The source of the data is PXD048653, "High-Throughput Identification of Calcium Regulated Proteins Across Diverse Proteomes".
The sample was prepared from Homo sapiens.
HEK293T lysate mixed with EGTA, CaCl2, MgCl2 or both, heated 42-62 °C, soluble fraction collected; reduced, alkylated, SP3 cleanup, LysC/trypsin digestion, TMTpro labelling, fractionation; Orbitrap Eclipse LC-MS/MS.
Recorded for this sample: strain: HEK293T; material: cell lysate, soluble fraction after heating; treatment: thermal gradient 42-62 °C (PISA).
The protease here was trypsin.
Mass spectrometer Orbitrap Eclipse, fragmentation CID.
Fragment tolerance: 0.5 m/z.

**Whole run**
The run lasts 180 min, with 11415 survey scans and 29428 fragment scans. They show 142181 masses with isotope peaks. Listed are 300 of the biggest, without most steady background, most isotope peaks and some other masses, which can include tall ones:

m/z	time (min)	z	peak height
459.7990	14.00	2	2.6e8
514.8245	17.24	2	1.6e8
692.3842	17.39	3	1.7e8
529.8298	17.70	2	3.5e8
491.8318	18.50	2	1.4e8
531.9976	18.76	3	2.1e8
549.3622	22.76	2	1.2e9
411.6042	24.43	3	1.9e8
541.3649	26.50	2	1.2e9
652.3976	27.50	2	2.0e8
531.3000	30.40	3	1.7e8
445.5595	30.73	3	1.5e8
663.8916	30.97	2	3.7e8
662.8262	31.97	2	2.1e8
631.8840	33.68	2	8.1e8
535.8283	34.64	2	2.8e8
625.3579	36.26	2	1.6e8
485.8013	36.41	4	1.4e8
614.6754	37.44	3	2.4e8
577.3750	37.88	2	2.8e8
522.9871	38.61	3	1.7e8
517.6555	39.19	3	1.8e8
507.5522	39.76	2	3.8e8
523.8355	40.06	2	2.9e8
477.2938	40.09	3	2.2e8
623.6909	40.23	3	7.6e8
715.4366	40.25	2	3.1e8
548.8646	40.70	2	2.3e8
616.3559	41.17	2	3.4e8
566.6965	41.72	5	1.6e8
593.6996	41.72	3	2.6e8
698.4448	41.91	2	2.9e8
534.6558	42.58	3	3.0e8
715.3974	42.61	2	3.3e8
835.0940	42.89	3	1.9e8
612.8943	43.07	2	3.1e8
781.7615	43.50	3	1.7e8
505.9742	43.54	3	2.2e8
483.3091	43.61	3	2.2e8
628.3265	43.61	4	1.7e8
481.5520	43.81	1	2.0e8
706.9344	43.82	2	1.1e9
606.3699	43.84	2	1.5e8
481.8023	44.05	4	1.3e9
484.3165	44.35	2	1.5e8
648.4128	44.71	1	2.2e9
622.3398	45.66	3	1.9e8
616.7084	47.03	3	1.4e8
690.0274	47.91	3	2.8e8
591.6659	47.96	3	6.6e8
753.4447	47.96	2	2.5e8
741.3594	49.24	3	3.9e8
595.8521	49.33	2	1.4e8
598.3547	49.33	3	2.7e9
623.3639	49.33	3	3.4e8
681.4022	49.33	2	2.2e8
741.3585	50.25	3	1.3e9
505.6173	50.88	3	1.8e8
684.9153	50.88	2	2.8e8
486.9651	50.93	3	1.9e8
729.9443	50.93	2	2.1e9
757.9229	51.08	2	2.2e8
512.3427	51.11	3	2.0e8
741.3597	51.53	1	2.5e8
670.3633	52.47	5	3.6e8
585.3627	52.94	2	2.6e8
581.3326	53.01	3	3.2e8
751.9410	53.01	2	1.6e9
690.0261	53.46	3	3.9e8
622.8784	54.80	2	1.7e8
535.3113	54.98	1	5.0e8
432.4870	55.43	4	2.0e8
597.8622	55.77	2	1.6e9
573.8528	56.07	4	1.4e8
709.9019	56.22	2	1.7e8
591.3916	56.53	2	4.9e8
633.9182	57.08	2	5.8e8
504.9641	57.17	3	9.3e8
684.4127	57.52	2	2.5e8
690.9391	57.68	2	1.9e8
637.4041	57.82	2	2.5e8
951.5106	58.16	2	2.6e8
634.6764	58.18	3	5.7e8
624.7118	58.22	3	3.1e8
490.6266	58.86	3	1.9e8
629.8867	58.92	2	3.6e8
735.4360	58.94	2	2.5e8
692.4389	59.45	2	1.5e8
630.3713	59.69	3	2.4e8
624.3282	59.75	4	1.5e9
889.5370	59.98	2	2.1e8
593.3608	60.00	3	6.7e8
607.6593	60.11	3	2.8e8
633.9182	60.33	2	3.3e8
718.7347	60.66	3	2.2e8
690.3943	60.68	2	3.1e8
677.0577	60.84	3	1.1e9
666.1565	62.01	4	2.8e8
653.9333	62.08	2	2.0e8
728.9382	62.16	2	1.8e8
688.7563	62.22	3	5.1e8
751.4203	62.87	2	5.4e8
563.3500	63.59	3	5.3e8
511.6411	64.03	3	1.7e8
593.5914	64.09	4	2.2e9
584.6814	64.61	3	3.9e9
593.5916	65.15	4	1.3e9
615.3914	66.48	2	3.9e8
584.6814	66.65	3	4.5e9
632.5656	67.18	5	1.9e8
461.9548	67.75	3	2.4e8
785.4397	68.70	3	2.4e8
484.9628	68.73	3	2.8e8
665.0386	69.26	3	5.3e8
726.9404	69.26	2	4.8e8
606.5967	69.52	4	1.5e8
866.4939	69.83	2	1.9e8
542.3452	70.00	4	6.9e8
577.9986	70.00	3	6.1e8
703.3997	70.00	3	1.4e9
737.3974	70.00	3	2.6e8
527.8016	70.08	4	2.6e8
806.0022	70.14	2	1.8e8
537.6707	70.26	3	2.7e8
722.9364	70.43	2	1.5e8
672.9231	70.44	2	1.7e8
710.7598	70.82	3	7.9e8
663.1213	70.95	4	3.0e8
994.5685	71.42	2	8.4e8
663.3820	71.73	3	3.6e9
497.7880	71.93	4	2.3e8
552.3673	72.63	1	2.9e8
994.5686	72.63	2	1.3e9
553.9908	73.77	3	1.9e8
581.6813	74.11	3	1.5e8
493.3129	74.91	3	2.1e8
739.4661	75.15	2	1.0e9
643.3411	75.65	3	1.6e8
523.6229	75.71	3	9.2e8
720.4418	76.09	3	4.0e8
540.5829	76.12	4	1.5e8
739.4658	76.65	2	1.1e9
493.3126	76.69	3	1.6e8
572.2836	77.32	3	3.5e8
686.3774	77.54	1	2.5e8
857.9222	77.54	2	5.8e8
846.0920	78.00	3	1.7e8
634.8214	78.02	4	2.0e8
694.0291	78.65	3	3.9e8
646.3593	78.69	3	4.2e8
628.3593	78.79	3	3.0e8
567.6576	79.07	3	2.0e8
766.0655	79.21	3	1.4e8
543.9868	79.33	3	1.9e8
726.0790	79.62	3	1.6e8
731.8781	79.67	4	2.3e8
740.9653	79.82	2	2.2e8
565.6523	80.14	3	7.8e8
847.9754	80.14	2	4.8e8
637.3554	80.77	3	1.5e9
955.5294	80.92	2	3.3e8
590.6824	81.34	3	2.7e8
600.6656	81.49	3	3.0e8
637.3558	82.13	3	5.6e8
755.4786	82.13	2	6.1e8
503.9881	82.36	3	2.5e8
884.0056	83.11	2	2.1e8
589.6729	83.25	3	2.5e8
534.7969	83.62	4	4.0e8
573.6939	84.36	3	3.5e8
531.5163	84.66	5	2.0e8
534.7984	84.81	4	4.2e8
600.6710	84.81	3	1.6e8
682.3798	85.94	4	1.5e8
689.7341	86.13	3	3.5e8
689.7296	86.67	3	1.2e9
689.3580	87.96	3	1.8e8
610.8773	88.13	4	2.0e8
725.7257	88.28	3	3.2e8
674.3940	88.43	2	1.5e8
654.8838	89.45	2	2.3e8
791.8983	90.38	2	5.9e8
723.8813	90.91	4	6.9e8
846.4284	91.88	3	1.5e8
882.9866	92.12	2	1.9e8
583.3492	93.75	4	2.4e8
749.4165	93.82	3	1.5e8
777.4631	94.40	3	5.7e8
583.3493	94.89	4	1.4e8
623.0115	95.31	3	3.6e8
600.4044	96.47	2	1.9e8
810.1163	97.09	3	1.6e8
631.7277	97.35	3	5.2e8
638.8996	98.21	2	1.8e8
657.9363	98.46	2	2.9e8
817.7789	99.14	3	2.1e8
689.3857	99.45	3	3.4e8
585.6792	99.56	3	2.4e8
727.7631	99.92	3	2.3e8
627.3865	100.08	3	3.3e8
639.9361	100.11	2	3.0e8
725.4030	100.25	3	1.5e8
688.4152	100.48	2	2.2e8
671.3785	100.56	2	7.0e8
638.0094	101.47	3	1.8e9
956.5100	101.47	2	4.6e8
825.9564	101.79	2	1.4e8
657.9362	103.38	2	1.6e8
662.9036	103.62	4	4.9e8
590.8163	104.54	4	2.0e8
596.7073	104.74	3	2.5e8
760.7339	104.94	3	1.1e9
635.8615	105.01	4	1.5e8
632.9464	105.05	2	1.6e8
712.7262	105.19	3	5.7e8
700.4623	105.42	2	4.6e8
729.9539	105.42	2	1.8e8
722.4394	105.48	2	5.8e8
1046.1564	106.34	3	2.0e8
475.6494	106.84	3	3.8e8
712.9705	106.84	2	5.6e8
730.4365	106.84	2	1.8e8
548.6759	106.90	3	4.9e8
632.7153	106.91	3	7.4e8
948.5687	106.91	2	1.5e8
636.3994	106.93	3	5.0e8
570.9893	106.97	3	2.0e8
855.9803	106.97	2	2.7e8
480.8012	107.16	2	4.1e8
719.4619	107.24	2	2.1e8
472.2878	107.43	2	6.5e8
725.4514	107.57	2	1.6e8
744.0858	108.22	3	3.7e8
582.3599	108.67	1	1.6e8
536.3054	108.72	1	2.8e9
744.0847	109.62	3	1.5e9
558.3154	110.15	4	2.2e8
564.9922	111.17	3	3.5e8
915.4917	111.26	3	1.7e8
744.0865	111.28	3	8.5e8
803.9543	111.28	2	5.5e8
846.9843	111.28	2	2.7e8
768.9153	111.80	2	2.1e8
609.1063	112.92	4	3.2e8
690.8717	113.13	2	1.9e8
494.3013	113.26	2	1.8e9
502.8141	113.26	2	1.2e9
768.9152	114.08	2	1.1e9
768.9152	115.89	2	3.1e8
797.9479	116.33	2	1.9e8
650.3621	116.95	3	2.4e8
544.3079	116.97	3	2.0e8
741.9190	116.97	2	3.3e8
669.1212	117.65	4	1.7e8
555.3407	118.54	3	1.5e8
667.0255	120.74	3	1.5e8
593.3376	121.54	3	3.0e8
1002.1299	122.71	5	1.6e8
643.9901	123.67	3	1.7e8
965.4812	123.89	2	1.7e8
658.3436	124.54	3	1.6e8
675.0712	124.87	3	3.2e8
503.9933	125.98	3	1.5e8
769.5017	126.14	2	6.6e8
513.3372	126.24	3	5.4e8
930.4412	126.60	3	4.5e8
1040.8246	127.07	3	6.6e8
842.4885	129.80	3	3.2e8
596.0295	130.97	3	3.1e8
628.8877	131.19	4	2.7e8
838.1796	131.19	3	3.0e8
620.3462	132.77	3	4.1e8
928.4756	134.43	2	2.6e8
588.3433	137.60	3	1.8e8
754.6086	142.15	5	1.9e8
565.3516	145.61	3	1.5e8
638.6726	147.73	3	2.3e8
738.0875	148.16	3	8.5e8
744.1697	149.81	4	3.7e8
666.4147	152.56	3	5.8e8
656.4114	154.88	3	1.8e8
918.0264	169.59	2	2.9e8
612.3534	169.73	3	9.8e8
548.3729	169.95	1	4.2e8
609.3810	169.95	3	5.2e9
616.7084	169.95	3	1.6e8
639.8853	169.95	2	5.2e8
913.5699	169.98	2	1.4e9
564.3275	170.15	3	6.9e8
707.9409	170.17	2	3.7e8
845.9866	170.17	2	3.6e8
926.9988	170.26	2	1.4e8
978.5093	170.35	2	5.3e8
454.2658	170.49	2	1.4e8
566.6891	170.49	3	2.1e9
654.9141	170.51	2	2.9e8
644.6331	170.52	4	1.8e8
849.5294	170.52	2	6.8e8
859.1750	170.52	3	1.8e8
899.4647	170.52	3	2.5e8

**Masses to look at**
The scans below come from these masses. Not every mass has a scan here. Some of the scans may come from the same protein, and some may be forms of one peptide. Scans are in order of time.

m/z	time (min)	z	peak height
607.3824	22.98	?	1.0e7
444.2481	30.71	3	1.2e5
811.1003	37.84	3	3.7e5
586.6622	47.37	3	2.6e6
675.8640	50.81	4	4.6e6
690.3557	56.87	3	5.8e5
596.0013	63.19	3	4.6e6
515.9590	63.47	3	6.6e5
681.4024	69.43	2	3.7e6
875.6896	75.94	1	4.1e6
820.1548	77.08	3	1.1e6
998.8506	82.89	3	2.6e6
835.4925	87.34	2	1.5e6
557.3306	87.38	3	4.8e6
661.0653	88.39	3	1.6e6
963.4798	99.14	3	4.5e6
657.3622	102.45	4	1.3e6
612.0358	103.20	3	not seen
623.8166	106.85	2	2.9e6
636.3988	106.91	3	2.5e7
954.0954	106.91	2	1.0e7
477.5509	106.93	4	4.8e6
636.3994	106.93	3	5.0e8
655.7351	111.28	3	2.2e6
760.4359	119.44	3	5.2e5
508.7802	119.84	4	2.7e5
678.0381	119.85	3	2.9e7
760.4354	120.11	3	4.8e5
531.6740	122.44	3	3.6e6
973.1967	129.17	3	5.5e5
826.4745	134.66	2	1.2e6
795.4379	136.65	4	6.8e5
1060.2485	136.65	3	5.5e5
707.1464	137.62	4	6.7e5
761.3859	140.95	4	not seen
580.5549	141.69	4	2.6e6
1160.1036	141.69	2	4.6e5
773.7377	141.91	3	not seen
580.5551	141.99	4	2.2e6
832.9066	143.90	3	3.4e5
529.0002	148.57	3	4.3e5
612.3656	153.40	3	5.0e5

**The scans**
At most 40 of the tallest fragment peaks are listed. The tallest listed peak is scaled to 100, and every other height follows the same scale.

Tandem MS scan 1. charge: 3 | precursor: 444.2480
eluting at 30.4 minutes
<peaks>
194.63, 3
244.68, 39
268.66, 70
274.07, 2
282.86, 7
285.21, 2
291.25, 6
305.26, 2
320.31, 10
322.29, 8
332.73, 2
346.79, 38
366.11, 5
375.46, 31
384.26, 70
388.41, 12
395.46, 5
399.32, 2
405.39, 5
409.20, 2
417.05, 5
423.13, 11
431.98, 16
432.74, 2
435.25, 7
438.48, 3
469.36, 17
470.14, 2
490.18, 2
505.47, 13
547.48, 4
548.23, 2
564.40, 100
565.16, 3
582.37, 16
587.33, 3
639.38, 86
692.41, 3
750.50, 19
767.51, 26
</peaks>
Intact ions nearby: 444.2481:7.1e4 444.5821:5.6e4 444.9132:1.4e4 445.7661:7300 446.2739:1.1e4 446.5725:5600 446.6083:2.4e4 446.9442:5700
Assignment: no peptide assigned

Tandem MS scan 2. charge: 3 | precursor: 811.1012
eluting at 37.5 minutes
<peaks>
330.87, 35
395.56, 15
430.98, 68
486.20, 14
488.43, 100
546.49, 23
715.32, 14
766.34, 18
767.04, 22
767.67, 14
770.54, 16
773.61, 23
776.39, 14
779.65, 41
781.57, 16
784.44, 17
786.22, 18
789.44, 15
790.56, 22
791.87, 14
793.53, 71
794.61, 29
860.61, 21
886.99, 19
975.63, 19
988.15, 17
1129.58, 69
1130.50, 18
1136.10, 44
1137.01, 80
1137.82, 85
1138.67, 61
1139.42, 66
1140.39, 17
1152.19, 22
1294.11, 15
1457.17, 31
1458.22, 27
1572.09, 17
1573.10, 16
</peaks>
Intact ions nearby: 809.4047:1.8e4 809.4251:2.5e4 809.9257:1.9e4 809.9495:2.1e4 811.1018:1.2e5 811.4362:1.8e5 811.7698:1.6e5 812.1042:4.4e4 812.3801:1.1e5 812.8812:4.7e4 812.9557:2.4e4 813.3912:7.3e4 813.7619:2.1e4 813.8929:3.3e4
Assignment: [+304.2071]-KIQVLQQQADDAEERAER, toss-up, 45%; else K[+304.2071]IQVLQQQADDAEERAER, long shot, 10%
Identified fragments (top candidate):
488.43: y8^2
1129.58: b17^2
430.98: y11^3 or y7^2
330.87: y5^2
1457.17: b10
1458.22: b10 iso1
546.49: b2
773.61: b4 or y13^2
860.61: y7
975.63: y8
1572.09: b11
1573.10: b11 iso1
395.56: y6^2
789.44: y6

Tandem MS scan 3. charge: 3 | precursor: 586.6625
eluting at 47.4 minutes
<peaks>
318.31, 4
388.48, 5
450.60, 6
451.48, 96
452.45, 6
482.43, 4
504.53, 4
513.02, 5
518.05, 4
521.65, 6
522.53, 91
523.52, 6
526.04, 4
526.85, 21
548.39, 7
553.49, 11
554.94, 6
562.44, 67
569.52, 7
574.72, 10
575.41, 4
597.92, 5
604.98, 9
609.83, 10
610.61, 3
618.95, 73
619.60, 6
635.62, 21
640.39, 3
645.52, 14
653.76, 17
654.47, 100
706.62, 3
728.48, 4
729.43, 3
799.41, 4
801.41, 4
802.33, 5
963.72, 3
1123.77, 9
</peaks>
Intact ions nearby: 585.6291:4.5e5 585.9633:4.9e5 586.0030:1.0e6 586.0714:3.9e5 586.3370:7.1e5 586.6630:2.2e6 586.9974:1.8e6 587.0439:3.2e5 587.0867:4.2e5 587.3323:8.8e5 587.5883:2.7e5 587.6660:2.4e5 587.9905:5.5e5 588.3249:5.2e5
Assignment: SDIHTEAVQAALAK[+304.2071], likely, 80%
Identified fragments:
654.47: b13^2
451.48: y1
522.53: y2
618.95: b12^2
562.44: b11^2
526.85: b10^2
635.62: y3
653.76: y10^2
645.52: b13-18^2
553.49: b11-18^2
609.83: b12-18^2
1123.77: b11
523.52: y2 iso1
452.45: y1 iso1
504.53: y2-18
706.62: y4

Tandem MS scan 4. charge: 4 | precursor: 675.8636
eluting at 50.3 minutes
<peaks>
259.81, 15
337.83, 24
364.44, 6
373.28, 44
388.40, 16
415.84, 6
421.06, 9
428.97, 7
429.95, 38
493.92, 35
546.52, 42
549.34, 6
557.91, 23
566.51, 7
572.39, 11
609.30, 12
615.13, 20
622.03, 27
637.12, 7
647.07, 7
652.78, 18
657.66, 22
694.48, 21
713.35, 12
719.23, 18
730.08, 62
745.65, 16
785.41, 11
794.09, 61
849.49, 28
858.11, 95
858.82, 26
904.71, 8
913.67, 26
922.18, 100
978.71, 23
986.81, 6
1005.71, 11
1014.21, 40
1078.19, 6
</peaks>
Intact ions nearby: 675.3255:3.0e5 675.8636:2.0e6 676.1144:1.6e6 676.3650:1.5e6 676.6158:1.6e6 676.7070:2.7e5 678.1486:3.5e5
Assignment: K[+304.2071]IQALQQQADEAEDRAQGLQR, very likely, 95%
Identified fragments:
922.18: y16^2
858.11: y15^2
730.08: y13^2
794.09: y14^2
373.28: b4^2
546.52: b2
1014.21: y18^2
429.95: b5^2
493.92: b6^2
622.03: b8^2
858.82: b5
337.83: b3^2
557.91: b7^2
978.71: y17^2
657.66: b9^2 or b3-17
694.48: y12^2
615.13: y16^3
719.23: y19^3
652.78: y17^3
745.65: b4
572.39: y10^2 or y15^3
637.12: y11^2
986.81: b6
1078.19: y19^2

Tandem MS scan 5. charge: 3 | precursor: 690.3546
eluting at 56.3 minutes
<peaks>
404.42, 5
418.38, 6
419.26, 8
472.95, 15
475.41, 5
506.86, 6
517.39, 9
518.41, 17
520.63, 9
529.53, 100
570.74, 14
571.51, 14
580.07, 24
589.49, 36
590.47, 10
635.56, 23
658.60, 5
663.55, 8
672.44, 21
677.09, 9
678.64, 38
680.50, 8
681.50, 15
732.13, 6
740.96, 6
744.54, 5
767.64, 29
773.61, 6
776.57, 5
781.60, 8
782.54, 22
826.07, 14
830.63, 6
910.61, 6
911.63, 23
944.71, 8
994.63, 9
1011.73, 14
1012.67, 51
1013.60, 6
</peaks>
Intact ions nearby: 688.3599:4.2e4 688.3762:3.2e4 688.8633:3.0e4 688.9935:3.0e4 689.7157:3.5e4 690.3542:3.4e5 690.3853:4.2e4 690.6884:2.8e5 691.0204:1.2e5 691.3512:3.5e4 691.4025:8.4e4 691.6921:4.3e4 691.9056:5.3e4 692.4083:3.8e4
Assignment: [+304.2071]-VANPSGNLTETYVQ[+0.9840]DR, very likely, 95%
Identified fragments:
529.53: b8^2
1012.67: y8
589.49: b3
767.64: b12-18^2
580.07: b9^2
635.56: b10-18^2
911.63: y7
782.54: y6
518.41: y4
681.50: y5
472.95: b7^2
826.07: b13^2
590.47: b3 iso1
520.63: b8-18^2
994.63: y8-18
944.71: b7
663.55: y5-18
419.26: y3
773.61: b5
830.63: b6
506.86: y8^2
1013.60: y8 iso1
732.13: y13-18^2
740.96: y13^2
658.60: a4
475.41: b2
776.57: b12^2
404.42: b1

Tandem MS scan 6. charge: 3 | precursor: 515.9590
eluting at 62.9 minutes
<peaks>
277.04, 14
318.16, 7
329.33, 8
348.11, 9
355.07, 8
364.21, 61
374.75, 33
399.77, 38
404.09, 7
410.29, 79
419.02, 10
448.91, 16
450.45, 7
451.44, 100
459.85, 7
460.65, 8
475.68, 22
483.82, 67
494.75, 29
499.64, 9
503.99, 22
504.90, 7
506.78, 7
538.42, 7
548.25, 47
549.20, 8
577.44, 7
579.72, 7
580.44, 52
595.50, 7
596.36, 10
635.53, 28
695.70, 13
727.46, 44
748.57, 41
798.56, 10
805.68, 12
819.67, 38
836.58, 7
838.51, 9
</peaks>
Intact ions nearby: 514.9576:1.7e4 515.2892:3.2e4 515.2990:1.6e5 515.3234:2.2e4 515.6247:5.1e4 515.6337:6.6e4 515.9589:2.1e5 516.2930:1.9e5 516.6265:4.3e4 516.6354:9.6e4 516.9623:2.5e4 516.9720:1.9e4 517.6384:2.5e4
Assignment: [+304.2071]-VAC[+57.0215]IAM[+15.9949]EK[+304.2071], near certain, 99%
Identified fragments:
451.44: y1
410.29: b5^2
483.82: b6^2
580.44: y2
548.25: b7^2
727.46: y3
748.57: b4
399.77: y4^2
819.67: b5
374.75: b4^2
635.53: b3
798.56: y4

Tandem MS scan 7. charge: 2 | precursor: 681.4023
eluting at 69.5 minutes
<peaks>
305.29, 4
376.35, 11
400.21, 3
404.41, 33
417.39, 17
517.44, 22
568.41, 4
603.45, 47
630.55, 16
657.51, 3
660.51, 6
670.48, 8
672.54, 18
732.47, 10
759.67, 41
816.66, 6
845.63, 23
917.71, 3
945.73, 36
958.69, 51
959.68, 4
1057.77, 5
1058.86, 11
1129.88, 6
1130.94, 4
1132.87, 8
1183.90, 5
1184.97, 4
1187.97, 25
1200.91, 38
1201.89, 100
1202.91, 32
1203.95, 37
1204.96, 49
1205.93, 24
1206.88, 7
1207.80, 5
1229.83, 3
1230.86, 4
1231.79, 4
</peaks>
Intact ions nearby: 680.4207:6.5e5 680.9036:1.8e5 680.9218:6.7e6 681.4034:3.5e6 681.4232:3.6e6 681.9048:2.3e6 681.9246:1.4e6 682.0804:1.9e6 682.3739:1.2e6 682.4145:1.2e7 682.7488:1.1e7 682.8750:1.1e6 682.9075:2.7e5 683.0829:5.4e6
Assignment: [+304.2071]-VILEGELER, near certain, 99%
Identified fragments:
958.69: y8
603.45: y5
759.67: b4
945.73: b6
404.41: b1
1187.97: b8
845.63: y7
517.44: b2
672.54: parent-18^2
417.39: y3
630.55: b3
376.35: a1
1058.86: b7
732.47: y6
816.66: b5
959.68: y8 iso1
917.71: a6

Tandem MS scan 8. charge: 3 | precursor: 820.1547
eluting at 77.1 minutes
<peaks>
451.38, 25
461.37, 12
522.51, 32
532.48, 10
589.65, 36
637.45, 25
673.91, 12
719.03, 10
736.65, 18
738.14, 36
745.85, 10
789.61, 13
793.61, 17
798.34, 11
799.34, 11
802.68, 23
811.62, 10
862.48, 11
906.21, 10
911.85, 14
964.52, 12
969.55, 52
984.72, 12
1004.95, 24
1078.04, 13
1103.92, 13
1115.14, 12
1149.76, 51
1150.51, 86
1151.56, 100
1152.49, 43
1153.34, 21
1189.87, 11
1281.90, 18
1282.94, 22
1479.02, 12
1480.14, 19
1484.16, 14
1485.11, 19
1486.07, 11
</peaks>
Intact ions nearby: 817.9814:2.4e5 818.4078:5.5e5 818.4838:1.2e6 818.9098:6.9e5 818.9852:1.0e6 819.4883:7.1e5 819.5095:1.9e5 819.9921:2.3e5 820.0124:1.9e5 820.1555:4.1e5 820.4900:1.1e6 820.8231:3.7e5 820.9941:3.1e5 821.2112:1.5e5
Assignment: [+304.2071]-GVAVNK[+304.2071]PAEFTVDAK[+304.2071], near certain, 99%
Identified fragments:
969.55: b13^2
738.14: b9^2
589.65: b6^2
522.51: y2
451.38: y1
637.45: y3
1004.95: b14^2
802.68: b10-18^2
1281.90: y9
736.65: y4
911.85: b12^2
964.52: y12^2
984.72: y6
673.91: b8^2
461.37: b2
862.48: b11^2
811.62: b10^2
532.48: b3

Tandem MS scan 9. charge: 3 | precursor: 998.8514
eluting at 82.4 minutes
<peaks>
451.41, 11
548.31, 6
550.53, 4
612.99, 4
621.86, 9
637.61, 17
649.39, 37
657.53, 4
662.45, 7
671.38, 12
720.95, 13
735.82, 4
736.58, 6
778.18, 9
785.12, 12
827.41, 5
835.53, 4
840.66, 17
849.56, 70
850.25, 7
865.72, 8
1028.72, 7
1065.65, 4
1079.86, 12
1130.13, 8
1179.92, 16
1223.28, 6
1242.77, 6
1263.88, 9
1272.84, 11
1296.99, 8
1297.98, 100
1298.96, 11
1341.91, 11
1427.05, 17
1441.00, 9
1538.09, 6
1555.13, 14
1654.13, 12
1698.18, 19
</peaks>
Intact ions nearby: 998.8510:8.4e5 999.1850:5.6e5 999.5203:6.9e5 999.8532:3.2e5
Assignment: K[+304.2071]DGSC[+57.0215]GVAYVVQEPGDYEVSVK[+304.2071], very likely, 85%; else [+304.2071]-KDGSC[+57.0215]GVAYVVQEPGDYEVSVK[+304.2071], long shot, 15%
Identified fragments (top candidate):
1297.98: y9
849.56: b13^2
649.39: y9^2
1698.18: b13
637.61: y3
840.66: b13-18^2
1427.05: y10
1179.92: b19^2
1555.13: y11
720.95: b11^2
671.38: b10^2
1079.86: b8
785.12: b12^2
1654.13: y12
451.41: y1
1341.91: b10
1298.96: y9 iso1
1272.84: b21^2 or y21-18^2
1441.00: b11
621.86: b9^2
778.18: y11^2
1263.88: b21-18^2
865.72: y5
1130.13: b18^2
1028.72: y6
1223.28: b20^2
1538.09: y11-17
1242.77: b9
736.58: y4
1065.65: b17^2
835.53: b5-17
550.53: y2

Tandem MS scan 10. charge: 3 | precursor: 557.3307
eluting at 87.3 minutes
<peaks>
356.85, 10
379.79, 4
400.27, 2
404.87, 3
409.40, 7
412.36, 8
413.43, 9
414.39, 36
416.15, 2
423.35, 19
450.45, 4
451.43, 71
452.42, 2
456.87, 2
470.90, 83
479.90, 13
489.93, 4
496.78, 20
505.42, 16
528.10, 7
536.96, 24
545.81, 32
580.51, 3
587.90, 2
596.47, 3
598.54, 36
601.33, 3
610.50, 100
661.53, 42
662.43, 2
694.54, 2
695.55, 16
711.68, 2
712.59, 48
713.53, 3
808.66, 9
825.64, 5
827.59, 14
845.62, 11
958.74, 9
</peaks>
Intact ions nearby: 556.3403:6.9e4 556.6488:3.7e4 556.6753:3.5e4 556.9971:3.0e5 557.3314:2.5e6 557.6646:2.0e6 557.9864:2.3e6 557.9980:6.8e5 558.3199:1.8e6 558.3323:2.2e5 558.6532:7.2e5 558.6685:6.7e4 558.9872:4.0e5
Assignment: [+304.2071]-ELNPSLNFK[+304.2071], near certain, 99%
Identified fragments:
610.50: b8^2
470.90: b6-18^2
451.43: y1
712.59: y3
661.53: b3
414.39: b5-18^2
598.54: y2
536.96: b7^2
423.35: b5^2
505.42: y6^2
695.55: y3-17
827.59: b5-18
479.90: b6^2
845.62: b5
356.85: y3^2
958.74: b6
413.43: y4^2
808.66: y4-17
528.10: b7-18^2
825.64: y4
379.79: b4^2
580.51: y2-18
713.53: y3 iso1
452.42: y1 iso1
456.87: y5^2
662.43: b3 iso1
694.54: y3-18

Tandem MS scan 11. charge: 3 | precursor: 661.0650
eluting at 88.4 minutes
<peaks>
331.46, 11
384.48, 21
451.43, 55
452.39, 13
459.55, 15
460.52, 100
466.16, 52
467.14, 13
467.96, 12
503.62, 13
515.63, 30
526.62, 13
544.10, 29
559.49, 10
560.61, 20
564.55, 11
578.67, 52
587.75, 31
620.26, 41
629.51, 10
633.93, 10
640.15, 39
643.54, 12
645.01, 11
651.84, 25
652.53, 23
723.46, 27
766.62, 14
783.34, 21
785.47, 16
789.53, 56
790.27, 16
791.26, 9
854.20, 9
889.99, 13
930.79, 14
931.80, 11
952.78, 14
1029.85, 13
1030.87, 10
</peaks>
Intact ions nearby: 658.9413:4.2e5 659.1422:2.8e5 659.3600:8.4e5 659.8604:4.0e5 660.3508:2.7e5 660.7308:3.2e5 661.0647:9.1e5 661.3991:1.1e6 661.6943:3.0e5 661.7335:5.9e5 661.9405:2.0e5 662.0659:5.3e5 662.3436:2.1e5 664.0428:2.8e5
Assignment: [+304.2071]-VHILYVGSM[+15.9949]PLK[+304.2071], near certain, 99%
Identified fragments:
789.53: y11^2
451.43: y1
578.67: b8-18^2
466.16: b5^2
587.75: b8^2
515.63: b6^2
544.10: b7^2
384.48: b4^2
952.78: y6
930.79: b5
526.62: y7^2
452.39: y1 iso1
1029.85: b6
643.54: y3-18
564.55: y2
331.46: y3^2
1030.87: b6 iso1

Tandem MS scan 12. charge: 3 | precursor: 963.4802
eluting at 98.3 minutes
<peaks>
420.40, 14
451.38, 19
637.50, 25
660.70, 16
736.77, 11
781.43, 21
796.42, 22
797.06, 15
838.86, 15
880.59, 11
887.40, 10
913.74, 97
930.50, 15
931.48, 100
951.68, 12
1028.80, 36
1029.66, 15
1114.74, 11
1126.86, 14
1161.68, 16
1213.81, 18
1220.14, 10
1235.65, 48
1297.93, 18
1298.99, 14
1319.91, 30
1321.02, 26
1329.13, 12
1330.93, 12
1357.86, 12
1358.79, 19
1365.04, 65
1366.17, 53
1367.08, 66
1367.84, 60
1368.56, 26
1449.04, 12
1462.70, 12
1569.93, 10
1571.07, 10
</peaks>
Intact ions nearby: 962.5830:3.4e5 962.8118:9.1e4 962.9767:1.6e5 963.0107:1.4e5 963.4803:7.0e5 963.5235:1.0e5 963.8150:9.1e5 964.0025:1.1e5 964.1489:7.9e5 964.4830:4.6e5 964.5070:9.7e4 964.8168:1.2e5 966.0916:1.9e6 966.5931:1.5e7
Assignment: unassigned

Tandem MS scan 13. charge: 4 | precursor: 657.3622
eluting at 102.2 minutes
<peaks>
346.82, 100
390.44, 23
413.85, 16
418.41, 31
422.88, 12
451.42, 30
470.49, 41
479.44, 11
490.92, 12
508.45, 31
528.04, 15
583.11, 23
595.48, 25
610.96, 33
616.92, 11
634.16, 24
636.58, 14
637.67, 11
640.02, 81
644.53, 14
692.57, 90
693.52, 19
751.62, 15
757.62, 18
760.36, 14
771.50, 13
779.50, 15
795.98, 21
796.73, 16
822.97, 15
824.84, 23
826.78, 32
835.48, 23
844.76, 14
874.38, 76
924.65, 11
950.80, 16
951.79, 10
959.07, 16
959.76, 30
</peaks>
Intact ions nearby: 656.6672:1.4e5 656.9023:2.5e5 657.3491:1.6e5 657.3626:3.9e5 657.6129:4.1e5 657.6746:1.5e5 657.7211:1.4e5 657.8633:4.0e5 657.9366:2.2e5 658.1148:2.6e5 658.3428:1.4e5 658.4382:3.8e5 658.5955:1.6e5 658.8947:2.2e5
Assignment: [+304.2071]-IPEISIQDM[+15.9949]TAQVTSPSGK[+304.2071], near certain, 99%
Identified fragments:
346.82: y4^2
692.57: y4
874.38: b13^2
418.41: b1
508.45: y2
451.42: y1
595.48: y3
824.84: b12^2
835.48: y13^2
390.44: a1 or y5^2
693.52: y4 iso1
757.62: b4
959.07: b15-18^2
751.62: b11-18^2
779.50: y5
644.53: b3
771.50: y12^2
924.65: b14^2

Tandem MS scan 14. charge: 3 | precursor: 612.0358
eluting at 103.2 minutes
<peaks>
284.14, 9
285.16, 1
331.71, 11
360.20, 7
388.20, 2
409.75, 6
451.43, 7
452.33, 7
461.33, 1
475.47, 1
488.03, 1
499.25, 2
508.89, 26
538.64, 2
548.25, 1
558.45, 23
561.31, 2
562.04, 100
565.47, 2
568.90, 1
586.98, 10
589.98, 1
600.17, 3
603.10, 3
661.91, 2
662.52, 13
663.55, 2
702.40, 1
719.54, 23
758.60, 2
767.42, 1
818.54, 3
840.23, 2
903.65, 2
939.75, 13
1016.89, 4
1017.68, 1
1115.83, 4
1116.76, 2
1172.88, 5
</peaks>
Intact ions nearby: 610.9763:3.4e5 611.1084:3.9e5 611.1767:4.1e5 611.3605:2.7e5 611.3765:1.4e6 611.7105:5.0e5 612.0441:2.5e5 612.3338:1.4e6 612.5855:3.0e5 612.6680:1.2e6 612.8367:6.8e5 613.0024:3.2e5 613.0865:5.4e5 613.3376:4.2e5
Assignment: [+304.2071]-EVLEQLVGPNK[+304.2071], near certain, 99%
Identified fragments:
508.89: b6^2
719.54: y4
558.45: b7^2
662.52: y3
331.71: y3^2
586.98: b8^2
452.33: b5^2
451.43: y1
409.75: y5^2
1172.88: b8
1115.83: b7
1016.89: b6
818.54: y5
903.65: b5
565.47: y2
663.55: y3 iso1
1116.76: b7 iso1

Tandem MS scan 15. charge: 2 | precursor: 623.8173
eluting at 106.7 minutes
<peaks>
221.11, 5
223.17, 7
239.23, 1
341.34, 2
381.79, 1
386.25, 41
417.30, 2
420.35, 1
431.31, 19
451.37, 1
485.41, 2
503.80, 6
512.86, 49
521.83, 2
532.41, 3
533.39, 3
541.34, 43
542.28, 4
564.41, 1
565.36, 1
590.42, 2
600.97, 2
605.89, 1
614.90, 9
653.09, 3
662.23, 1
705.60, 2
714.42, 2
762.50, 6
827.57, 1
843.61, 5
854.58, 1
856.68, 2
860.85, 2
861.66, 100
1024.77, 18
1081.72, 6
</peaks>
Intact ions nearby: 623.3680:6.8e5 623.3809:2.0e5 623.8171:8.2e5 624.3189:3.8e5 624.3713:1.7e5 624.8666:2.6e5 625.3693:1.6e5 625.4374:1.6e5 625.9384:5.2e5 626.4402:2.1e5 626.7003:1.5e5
Assignment: [+304.2071]-DLGDGVYGF, near certain, 99%
Identified fragments:
861.66: b6
386.25: y3
1024.77: b7
614.90: parent-18^2
223.17: y2
762.50: b5
1081.72: b8
843.61: b6-18
533.39: b2
705.60: b4

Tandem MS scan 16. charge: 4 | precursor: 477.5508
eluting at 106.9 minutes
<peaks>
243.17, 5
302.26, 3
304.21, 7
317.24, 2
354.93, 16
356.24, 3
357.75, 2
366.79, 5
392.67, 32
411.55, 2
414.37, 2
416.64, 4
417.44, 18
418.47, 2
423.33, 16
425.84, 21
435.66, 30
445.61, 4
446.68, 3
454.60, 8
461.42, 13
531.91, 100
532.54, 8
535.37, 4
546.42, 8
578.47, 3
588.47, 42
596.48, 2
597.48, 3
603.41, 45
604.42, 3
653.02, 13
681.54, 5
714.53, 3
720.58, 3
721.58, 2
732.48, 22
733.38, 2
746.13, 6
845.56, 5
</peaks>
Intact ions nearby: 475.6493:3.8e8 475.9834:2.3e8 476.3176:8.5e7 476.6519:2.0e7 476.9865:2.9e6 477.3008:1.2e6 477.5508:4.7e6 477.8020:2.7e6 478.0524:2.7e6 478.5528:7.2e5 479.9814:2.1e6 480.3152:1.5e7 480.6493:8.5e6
Relative to scan 7, the neutral mass is about 545.38 Da heavier. The peaks in common include that scan's y3, y5, y6 and y7.
Assignment: [+304.2071]-K[+304.2071]LVILEGELER, near certain, 99%
Identified fragments:
531.91: b4^2
603.41: y5
588.47: b5^2
732.48: y6
425.84: b2^2
417.44: y3
423.33: y7^2
653.02: b6^2
546.42: y4
304.21: y2
746.13: b8^2
681.54: b7^2
845.56: y7
366.79: y6^2
302.26: y5^2
604.42: y5 iso1
414.37: y7-18^2
733.38: y6 iso1
357.75: y6-18^2
418.47: y3 iso1

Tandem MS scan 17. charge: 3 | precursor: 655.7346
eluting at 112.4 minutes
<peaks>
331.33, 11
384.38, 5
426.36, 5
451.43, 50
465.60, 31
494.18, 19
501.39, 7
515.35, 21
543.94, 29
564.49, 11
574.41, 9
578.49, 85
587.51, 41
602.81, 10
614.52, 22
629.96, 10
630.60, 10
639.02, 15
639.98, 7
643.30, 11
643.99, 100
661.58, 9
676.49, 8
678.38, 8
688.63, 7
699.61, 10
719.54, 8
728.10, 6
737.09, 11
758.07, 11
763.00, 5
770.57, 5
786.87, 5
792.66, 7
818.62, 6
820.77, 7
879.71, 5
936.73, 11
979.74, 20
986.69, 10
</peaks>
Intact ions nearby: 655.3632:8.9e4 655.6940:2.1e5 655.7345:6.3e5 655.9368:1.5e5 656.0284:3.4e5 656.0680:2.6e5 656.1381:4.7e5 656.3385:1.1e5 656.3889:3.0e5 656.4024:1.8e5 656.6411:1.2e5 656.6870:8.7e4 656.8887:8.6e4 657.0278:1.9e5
Against scan 11, the neutral mass is about 15.99 Da lighter. The peaks in common include scan 11's b4^2, b6^2, b7^2, b8^2, y1, y2 and y3^2. Moved by the same mass: that scan's y6 to 936.73.
Assignment: [+304.2071]-VHILYVGSMPLK[+304.2071], near certain, 99%
Identified fragments:
643.99: b9-18^2
578.49: b8-18^2
451.43: y1
587.51: b8^2
543.94: b7^2
515.35: b6^2
758.07: b11^2
936.73: y6
331.33: y3^2
564.49: y2
661.58: y3
792.66: y4
384.38: b4^2
879.71: y5

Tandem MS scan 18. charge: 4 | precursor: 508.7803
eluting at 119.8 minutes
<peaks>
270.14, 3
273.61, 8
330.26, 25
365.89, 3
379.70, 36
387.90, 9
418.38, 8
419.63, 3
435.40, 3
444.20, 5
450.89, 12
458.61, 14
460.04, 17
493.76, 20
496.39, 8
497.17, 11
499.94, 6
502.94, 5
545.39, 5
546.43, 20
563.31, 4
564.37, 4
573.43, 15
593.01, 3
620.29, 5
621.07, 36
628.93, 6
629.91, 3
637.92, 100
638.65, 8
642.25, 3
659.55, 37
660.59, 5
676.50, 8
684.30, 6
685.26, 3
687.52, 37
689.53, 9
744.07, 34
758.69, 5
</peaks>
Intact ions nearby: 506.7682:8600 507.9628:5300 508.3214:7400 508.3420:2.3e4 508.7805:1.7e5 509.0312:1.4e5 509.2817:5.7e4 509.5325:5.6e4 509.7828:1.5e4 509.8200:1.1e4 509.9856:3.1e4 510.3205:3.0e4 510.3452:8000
Assignment: [+304.2071]-IQLVEEELDRAQER, near certain, 99%
Identified fragments:
637.92: y10^2
659.55: y5 or b3
687.52: y11^2 or b9^2
621.07: b8-18^2
744.07: y12^2
330.26: y5^2 or b3^2
546.43: b2
573.43: y9^2 or b7^2
387.90: y6^2
496.39: y12^3
418.38: b1
758.69: b4

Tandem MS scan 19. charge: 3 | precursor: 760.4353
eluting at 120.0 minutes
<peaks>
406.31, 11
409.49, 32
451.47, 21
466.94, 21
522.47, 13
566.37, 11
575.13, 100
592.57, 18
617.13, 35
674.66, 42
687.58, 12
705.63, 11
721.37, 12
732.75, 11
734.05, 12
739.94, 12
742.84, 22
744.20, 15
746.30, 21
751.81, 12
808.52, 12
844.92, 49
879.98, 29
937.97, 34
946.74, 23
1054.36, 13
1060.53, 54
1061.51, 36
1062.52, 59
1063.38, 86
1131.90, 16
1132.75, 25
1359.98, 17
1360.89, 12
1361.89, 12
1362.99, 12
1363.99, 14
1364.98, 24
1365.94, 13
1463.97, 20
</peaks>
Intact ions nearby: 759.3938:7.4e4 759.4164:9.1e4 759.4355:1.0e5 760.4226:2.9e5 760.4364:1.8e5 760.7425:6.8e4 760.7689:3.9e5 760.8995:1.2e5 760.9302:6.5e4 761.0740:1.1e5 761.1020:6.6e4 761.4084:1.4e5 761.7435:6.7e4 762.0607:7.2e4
Assignment: [+304.2071]-TWPTIIDTDDLPRK[+304.2071], very likely, 90%
Identified fragments:
575.13: y7^2
844.92: y12^2
674.66: b9^2
617.13: b8^2
937.97: y13^2
409.49: y4^2
451.47: y1
466.94: y5^2
592.57: b2
1359.98: y9-17
1131.90: b7
687.58: y3-17
1360.89: y9-17 iso1
406.31: b1

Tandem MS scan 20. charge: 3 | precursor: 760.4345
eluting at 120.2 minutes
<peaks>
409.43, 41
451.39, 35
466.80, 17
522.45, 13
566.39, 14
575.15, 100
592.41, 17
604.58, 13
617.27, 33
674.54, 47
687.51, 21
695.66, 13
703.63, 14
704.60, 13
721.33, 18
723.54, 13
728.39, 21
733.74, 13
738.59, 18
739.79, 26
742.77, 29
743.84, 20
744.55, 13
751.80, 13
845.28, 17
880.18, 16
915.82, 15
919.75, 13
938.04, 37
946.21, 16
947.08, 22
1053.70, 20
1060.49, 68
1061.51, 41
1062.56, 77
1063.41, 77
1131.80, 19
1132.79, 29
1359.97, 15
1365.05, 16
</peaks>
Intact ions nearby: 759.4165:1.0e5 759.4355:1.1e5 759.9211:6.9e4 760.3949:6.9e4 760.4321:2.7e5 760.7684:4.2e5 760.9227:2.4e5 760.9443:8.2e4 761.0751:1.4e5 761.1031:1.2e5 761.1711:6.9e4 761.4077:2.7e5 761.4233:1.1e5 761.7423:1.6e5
Same precursor as scan 19 and at about the same time. Shared peaks include scan 19's b2, b7, b8^2, b9^2, y1, y4^2, y5^2 and y7^2.
Assignment: [+304.2071]-TWPTIIDTDDLPRK[+304.2071], very likely, 90%
Identified fragments:
575.15: y7^2
674.54: b9^2
409.43: y4^2
451.39: y1
617.27: b8^2
687.51: y3-17
1131.80: b7
466.80: y5^2
592.41: b2

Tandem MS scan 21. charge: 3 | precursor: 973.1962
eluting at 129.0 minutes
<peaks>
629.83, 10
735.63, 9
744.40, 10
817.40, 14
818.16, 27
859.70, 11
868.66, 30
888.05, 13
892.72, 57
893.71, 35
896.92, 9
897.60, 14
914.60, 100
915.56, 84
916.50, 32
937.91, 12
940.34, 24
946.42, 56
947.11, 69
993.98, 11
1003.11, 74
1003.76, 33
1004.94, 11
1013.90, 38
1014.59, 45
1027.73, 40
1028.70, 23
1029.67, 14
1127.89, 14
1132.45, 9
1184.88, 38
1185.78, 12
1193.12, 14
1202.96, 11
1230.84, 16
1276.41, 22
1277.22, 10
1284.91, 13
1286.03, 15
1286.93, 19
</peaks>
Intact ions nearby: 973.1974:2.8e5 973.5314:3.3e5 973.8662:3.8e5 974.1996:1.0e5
Assignment: ASTSLK[+304.2071]PPTADLFTGVLPNGYNPPR, very likely, 90%
Identified fragments:
914.60: y8
892.72: b6
946.42: b16^2
1027.73: y9
1013.90: y19^2
893.71: b6 iso1
1028.70: y9 iso1
1230.84: a10
817.40: y7
897.60: y8-17
1127.89: b20-18^2
1284.91: y12
744.40: b12^2
896.92: b15^2

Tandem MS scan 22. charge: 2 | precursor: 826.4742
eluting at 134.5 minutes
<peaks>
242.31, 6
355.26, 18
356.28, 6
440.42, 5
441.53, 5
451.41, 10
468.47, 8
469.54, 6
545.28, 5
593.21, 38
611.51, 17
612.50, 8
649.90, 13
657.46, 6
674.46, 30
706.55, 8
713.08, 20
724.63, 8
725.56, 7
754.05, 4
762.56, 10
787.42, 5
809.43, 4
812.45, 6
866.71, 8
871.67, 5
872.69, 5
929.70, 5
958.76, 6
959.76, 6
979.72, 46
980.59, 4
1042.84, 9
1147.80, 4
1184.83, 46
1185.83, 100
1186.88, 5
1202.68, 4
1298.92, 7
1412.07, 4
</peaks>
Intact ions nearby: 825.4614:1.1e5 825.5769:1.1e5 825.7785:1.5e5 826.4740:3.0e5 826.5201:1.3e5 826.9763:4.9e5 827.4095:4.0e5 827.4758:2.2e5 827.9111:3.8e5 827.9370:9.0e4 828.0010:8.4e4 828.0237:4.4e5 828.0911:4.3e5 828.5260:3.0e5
Assignment: LQLLPESFIC[+57.0215]K[+304.2071], near certain, 99%
Identified fragments:
1184.83: y7
593.21: y7^2
355.26: b3
611.51: y2
451.41: y1 or b4-17
468.47: b4
724.63: y3
612.50: y2 iso1
706.55: y3-18
356.28: b3 iso1
958.76: y5
242.31: b2
871.67: y4
440.42: a4

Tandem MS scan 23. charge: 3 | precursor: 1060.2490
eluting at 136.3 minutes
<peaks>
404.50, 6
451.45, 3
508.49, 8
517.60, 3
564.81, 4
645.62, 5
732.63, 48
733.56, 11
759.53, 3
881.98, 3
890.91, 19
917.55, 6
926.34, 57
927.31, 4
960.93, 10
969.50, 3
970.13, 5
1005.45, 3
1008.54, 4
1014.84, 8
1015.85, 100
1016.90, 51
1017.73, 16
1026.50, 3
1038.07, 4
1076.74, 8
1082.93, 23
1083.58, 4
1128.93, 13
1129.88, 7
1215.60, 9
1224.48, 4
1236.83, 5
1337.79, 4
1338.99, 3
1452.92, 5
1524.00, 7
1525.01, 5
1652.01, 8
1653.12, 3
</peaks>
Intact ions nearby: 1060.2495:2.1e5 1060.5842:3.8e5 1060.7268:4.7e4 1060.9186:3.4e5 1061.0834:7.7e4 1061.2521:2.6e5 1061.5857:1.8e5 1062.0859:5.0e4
Assignment: [+304.2071]-VIQNSTEC[+57.0215]TDAQQASLLPSVPALK[+304.2071], near certain, 99%
Identified fragments:
1015.85: y7
926.34: b14^2
1016.90: y7 iso1
732.63: y4
1082.93: b17^2
890.91: b13^2
1128.93: y8
733.56: y4 iso1
960.93: b15-18^2
1215.60: b20-18^2
1076.74: b7
508.49: y7^2
1652.01: b12
1524.00: b11
1129.88: y8 iso1
404.50: b1
1525.01: b11 iso1
1452.92: b10
645.62: b3
1236.83: b8
1337.79: b9
1224.48: b20^2
1653.12: b12 iso1
759.53: b4
1338.99: b9 iso1
517.60: b2
451.45: y1

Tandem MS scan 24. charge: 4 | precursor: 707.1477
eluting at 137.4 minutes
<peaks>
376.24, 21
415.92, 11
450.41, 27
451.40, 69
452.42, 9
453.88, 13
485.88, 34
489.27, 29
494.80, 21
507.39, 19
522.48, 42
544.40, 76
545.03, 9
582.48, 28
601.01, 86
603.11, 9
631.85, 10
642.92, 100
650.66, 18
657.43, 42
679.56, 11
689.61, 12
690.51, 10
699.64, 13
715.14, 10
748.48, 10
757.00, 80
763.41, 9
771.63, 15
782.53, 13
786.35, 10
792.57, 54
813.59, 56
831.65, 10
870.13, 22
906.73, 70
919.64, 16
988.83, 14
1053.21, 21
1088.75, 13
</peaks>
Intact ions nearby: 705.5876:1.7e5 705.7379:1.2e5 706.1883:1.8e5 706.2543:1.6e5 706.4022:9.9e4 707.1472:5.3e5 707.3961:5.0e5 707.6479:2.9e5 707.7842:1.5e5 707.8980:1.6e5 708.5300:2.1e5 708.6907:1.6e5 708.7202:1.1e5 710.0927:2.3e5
Assignment: [+304.2071]-LVGQGASAVLLDLPNSGGEAQAK[+304.2071] with a sodium ion in place of a proton (+21.982 Da) (unlocalised), toss-up, 40%
Identified fragments:
757.00: y12^2
451.40: y1
813.59: y13^2
657.43: b11^2
522.48: y2
870.13: y14^2
1053.21: b19^2
650.66: y3
919.64: y15^2
988.83: b18^2 or b8
782.53: b13^2
1088.75: b20^2
452.42: y1 iso1

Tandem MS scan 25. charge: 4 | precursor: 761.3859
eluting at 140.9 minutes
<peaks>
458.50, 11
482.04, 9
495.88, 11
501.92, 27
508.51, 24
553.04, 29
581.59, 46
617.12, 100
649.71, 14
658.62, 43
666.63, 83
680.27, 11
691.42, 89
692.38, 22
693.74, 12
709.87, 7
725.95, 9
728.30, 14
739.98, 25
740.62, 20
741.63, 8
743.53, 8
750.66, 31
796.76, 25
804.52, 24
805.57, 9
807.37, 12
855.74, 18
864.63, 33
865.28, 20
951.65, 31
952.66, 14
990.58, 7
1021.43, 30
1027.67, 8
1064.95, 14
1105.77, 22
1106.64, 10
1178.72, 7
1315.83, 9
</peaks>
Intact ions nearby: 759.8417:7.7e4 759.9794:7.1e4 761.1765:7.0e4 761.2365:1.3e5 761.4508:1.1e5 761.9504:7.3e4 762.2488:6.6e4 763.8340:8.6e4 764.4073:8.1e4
Assignment: [+304.2071]-C[+57.0215]VLTHSPTWIIDPIDGTC[+57.0215]NFVHR, very likely, 90%
Identified fragments:
658.62: y11^2
864.63: b12^2
750.66: b10^2
1021.43: y17^2
553.04: y14^3 or y9^2
501.92: b6^2
855.74: b12-18^2
1064.95: y18^2
693.74: b9^2
807.37: b11^2
495.88: y8^2
458.50: b5^2
1315.83: y11
990.58: y8

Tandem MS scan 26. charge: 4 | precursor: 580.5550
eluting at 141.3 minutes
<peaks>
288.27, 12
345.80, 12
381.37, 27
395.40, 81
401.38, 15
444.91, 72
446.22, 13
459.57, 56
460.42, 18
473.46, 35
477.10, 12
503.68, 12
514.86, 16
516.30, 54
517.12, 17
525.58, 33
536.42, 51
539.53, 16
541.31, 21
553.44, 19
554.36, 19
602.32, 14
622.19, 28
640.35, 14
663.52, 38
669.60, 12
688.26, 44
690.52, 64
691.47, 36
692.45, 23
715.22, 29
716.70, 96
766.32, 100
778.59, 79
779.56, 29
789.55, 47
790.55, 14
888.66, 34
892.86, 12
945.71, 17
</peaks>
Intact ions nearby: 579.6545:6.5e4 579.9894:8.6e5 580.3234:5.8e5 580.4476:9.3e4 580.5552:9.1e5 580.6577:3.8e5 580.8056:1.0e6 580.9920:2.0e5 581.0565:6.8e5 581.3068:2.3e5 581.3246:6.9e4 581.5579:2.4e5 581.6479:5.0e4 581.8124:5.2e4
Assignment: [+304.2071]-C[+57.0215]APGVVGPAEADIDFDIIR, near certain, 99%
Identified fragments:
766.32: y14^2
716.70: y13^2
778.59: y6
690.52: b4
516.30: y4
536.42: b2
789.55: b5
688.26: y12^2
663.52: y5
691.47: b4 iso1
888.66: b6
715.22: b12^2
779.56: y6 iso1
622.19: b10^2
517.12: y4 iso1
945.71: b7
539.53: y9^2
401.38: y3
790.55: b5 iso1
288.27: y2
892.86: y17^2

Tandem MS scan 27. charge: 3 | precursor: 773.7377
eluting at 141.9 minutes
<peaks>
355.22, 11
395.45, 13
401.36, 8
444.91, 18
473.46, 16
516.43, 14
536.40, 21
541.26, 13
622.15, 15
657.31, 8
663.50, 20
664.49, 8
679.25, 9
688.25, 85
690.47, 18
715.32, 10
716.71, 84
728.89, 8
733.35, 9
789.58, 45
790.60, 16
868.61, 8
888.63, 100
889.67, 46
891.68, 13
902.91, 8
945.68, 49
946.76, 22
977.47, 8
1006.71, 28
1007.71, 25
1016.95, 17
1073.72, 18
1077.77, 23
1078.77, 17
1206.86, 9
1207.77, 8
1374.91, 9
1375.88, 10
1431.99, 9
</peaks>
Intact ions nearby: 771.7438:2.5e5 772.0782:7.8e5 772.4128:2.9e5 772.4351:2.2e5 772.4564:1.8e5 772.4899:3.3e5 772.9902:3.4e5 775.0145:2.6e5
Same neutral mass as scan 26, at another charge. Shared peaks include that scan's b7, b10^2, b12^2, y3, y4, y5, y12^2 and y13^2.
Assignment: [+304.2071]-C[+57.0215]APGVVGPAEADIDFDIIR, near certain, 99%
Identified fragments:
888.63: b6
688.25: y12^2
716.71: y13^2
945.68: b7
889.67: b6 iso1
789.58: b5
1006.71: y8
1077.77: y9
946.76: b7 iso1
536.40: b2
663.50: y5
690.47: b4
444.91: b6^2
1078.77: y9 iso1
1016.95: b17^2
790.60: b5 iso1
473.46: b7^2
622.15: b10^2
516.43: y4
891.68: y7
395.45: b5^2
715.32: b12^2
1431.99: y13
1374.91: y12
1206.86: y10
401.36: y3
657.31: b11^2
664.49: y5 iso1
902.91: b15^2
1207.77: y10 iso1

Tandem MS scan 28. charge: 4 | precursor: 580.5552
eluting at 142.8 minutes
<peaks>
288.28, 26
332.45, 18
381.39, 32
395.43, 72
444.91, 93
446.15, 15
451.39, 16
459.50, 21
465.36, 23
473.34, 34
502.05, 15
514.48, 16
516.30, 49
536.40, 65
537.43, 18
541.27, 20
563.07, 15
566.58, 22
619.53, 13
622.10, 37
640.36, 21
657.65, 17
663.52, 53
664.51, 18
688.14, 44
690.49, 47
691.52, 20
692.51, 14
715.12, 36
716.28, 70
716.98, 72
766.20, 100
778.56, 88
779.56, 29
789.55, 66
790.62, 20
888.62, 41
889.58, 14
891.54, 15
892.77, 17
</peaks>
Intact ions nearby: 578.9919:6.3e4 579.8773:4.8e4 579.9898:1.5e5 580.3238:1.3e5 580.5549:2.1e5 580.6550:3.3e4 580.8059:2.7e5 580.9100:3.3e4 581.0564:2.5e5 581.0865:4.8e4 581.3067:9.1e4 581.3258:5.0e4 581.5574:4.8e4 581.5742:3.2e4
The same neutral mass as scan 27, in a different charge state. The peaks in common include scan 27's b10^2, b11^2, b12^2, y4, y5, y7, y12^2 and y13^2.
Assignment: [+304.2071]-C[+57.0215]APGVVGPAEADIDFDIIR, near certain, 99%
Identified fragments:
766.20: y14^2
778.56: y6
716.28: y13^2
789.55: b5
536.40: b2
663.52: y5
516.30: y4
690.49: b4
688.14: y12^2
888.62: b6
622.10: b10^2
715.12: b12^2
779.56: y6 iso1
288.28: y2
465.36: b1
691.52: b4 iso1
790.62: b5 iso1
332.45: y5^2
537.43: b2 iso1
664.51: y5 iso1
892.77: y17^2
657.65: b11^2
891.54: y7
889.58: b6 iso1

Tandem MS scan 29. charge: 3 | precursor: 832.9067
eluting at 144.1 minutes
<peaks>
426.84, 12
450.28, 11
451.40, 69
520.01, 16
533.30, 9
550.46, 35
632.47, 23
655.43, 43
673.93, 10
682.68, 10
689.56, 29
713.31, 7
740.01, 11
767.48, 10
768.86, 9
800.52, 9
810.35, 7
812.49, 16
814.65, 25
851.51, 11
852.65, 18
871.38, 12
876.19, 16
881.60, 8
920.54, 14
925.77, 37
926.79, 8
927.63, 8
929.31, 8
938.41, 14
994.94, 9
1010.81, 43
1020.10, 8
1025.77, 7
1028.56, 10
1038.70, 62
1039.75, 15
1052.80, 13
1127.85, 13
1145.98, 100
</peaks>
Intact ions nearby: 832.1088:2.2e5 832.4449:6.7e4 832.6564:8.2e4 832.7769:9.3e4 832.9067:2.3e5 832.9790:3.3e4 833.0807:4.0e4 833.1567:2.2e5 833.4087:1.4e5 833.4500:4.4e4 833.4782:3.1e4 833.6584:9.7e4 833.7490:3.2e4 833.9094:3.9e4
Assignment: unassigned

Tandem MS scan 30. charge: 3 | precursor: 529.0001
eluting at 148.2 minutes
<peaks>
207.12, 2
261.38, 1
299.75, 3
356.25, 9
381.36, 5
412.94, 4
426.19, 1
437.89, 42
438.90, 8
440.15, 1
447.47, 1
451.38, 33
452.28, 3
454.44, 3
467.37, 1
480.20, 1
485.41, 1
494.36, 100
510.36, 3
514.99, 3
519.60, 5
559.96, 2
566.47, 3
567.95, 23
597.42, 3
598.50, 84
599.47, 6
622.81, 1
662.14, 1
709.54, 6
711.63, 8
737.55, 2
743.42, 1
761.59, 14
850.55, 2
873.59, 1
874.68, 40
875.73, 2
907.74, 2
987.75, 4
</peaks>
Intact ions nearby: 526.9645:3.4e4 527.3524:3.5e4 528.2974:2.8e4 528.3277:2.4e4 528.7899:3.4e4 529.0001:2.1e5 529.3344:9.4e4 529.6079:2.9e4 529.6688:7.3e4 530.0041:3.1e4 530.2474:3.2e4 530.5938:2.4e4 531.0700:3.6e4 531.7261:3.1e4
Assignment: [+304.2071]-EIDVLIFK[+304.2071], near certain, 99%
Identified fragments:
494.36: b6^2
598.50: y2
437.89: b5^2
874.68: b5
451.38: y1
761.59: b4
356.25: y3^2
711.63: y3
599.47: y2 iso1
519.60: a2
381.36: b4^2
987.75: b6
412.94: y4^2
299.75: y2^2
452.28: y1 iso1
875.73: b5 iso1

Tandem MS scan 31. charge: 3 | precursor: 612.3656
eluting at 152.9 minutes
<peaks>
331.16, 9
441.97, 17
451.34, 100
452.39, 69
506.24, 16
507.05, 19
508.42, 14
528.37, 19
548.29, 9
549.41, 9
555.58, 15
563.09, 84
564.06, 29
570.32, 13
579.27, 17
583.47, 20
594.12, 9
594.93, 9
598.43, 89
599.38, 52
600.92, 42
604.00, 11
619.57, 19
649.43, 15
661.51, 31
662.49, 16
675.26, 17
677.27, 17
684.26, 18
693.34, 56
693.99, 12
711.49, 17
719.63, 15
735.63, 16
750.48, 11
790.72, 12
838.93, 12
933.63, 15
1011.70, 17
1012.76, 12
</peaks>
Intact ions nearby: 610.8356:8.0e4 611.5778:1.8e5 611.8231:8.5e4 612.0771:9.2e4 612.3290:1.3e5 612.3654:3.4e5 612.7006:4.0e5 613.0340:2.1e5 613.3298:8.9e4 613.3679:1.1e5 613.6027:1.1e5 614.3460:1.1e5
Assignment: [+304.2071]-ALETYEIIFK[+304.2071], near certain, 99%
Identified fragments:
451.34: y1
598.43: y2
563.09: b7^2
693.34: b9^2 or y3-18
619.57: b8^2
441.97: b5^2
1011.70: b6
711.49: y3
506.24: b6^2
719.63: b4
1012.76: b6 iso1

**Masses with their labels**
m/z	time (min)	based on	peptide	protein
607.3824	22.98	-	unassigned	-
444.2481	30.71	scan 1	unassigned	-
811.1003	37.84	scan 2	[+304.2071]-KIQVLQQQADDAEERAER (only a guess)	a variant or close relative of TPM4, if the peptide is right
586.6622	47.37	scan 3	SDIHTEAVQAALAK[+304.2071] (uncertain)	DIP2B, if the peptide is right
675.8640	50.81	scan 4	K[+304.2071]IQALQQQADEAEDRAQGLQR	TPM4
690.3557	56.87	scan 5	[+304.2071]-VANPSGNLTETYVQ[+0.9840]DR	FLNA
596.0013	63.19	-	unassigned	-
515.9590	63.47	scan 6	[+304.2071]-VAC[+57.0215]IAM[+15.9949]EK[+304.2071]	CASK (or a close relative)
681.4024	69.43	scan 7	[+304.2071]-VILEGELER	TPM4 (or a close relative)
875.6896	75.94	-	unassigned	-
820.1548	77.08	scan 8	[+304.2071]-GVAVNK[+304.2071]PAEFTVDAK[+304.2071]	FLNA
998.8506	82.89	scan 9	K[+304.2071]DGSC[+57.0215]GVAYVVQEPGDYEVSVK[+304.2071] (site uncertain)	FLNA
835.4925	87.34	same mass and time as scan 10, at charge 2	[+304.2071]-ELNPSLNFK[+304.2071]	CNOT1
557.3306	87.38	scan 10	[+304.2071]-ELNPSLNFK[+304.2071]	CNOT1
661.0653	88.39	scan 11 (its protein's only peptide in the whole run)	[+304.2071]-VHILYVGSM[+15.9949]PLK[+304.2071]	EXOSC1 (rests on one peptide)
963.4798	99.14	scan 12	unassigned	-
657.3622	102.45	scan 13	[+304.2071]-IPEISIQDM[+15.9949]TAQVTSPSGK[+304.2071]	FLNA
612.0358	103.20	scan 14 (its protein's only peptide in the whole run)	[+304.2071]-EVLEQLVGPNK[+304.2071]	AMN1 (rests on one peptide)
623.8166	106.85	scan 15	[+304.2071]-DLGDGVYGF	FLNA
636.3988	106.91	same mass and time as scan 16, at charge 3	[+304.2071]-K[+304.2071]LVILEGELER	TPM4 (or a close relative)
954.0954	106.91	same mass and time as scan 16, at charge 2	[+304.2071]-K[+304.2071]LVILEGELER	TPM4 (or a close relative)
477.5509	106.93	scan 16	[+304.2071]-K[+304.2071]LVILEGELER	TPM4 (or a close relative)
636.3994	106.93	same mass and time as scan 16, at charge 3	[+304.2071]-K[+304.2071]LVILEGELER	TPM4 (or a close relative)
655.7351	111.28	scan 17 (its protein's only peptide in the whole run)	[+304.2071]-VHILYVGSMPLK[+304.2071]	EXOSC1 (rests on one peptide)
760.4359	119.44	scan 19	[+304.2071]-TWPTIIDTDDLPRK[+304.2071]	DIP2B
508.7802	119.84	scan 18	[+304.2071]-IQLVEEELDRAQER	TPM4 (or a close relative)
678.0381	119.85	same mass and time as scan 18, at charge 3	[+304.2071]-IQLVEEELDRAQER	TPM4 (or a close relative)
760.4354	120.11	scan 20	[+304.2071]-TWPTIIDTDDLPRK[+304.2071]	DIP2B
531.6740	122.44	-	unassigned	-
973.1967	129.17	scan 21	ASTSLK[+304.2071]PPTADLFTGVLPNGYNPPR	MAN2B1
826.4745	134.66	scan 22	LQLLPESFIC[+57.0215]K[+304.2071]	FBXO7
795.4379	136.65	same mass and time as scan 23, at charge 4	[+304.2071]-VIQNSTEC[+57.0215]TDAQQASLLPSVPALK[+304.2071]	ANKHD1
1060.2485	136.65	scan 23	[+304.2071]-VIQNSTEC[+57.0215]TDAQQASLLPSVPALK[+304.2071]	ANKHD1
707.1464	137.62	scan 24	[+304.2071]-LVGQGASAVLLDLPNSGGEAQAK[+304.2071] + a sodium ion in place of a proton (+21.982 Da) (site open) (only a guess)	HSD17B10, if the peptide is right
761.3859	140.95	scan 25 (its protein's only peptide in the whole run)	[+304.2071]-C[+57.0215]VLTHSPTWIIDPIDGTC[+57.0215]NFVHR	IMPA2 (rests on one peptide)
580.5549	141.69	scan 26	[+304.2071]-C[+57.0215]APGVVGPAEADIDFDIIR	FLNA
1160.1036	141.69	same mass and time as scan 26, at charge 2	[+304.2071]-C[+57.0215]APGVVGPAEADIDFDIIR	FLNA
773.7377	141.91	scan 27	[+304.2071]-C[+57.0215]APGVVGPAEADIDFDIIR	FLNA
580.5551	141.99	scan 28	[+304.2071]-C[+57.0215]APGVVGPAEADIDFDIIR	FLNA
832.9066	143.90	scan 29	unassigned	-
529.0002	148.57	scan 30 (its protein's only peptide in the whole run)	[+304.2071]-EIDVLIFK[+304.2071]	KDF1 (or a close relative) (rests on one peptide)
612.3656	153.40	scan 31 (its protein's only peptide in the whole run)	[+304.2071]-ALETYEIIFK[+304.2071]	DOP1B (or a close relative) (rests on one peptide)

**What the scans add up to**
- Scans 4, 7, 16 and 18: 4 peptides of Tropomyosin alpha-4 chain (TPM4, P67936). These scans cover residues 13-33, 56-69 and 132-142 of its 248 residues. 3 of the peptides could also come from a close relative. Scan 2 may belong here too.
- Scans 5, 8, 9, 13, 15, 26, 27 and 28: 6 peptides of Filamin-A (FLNA, P21333). These scans cover residues 532-540, 686-700, 810-828, 1297-1312, 2166-2184 and 2289-2310 of its 2647 residues.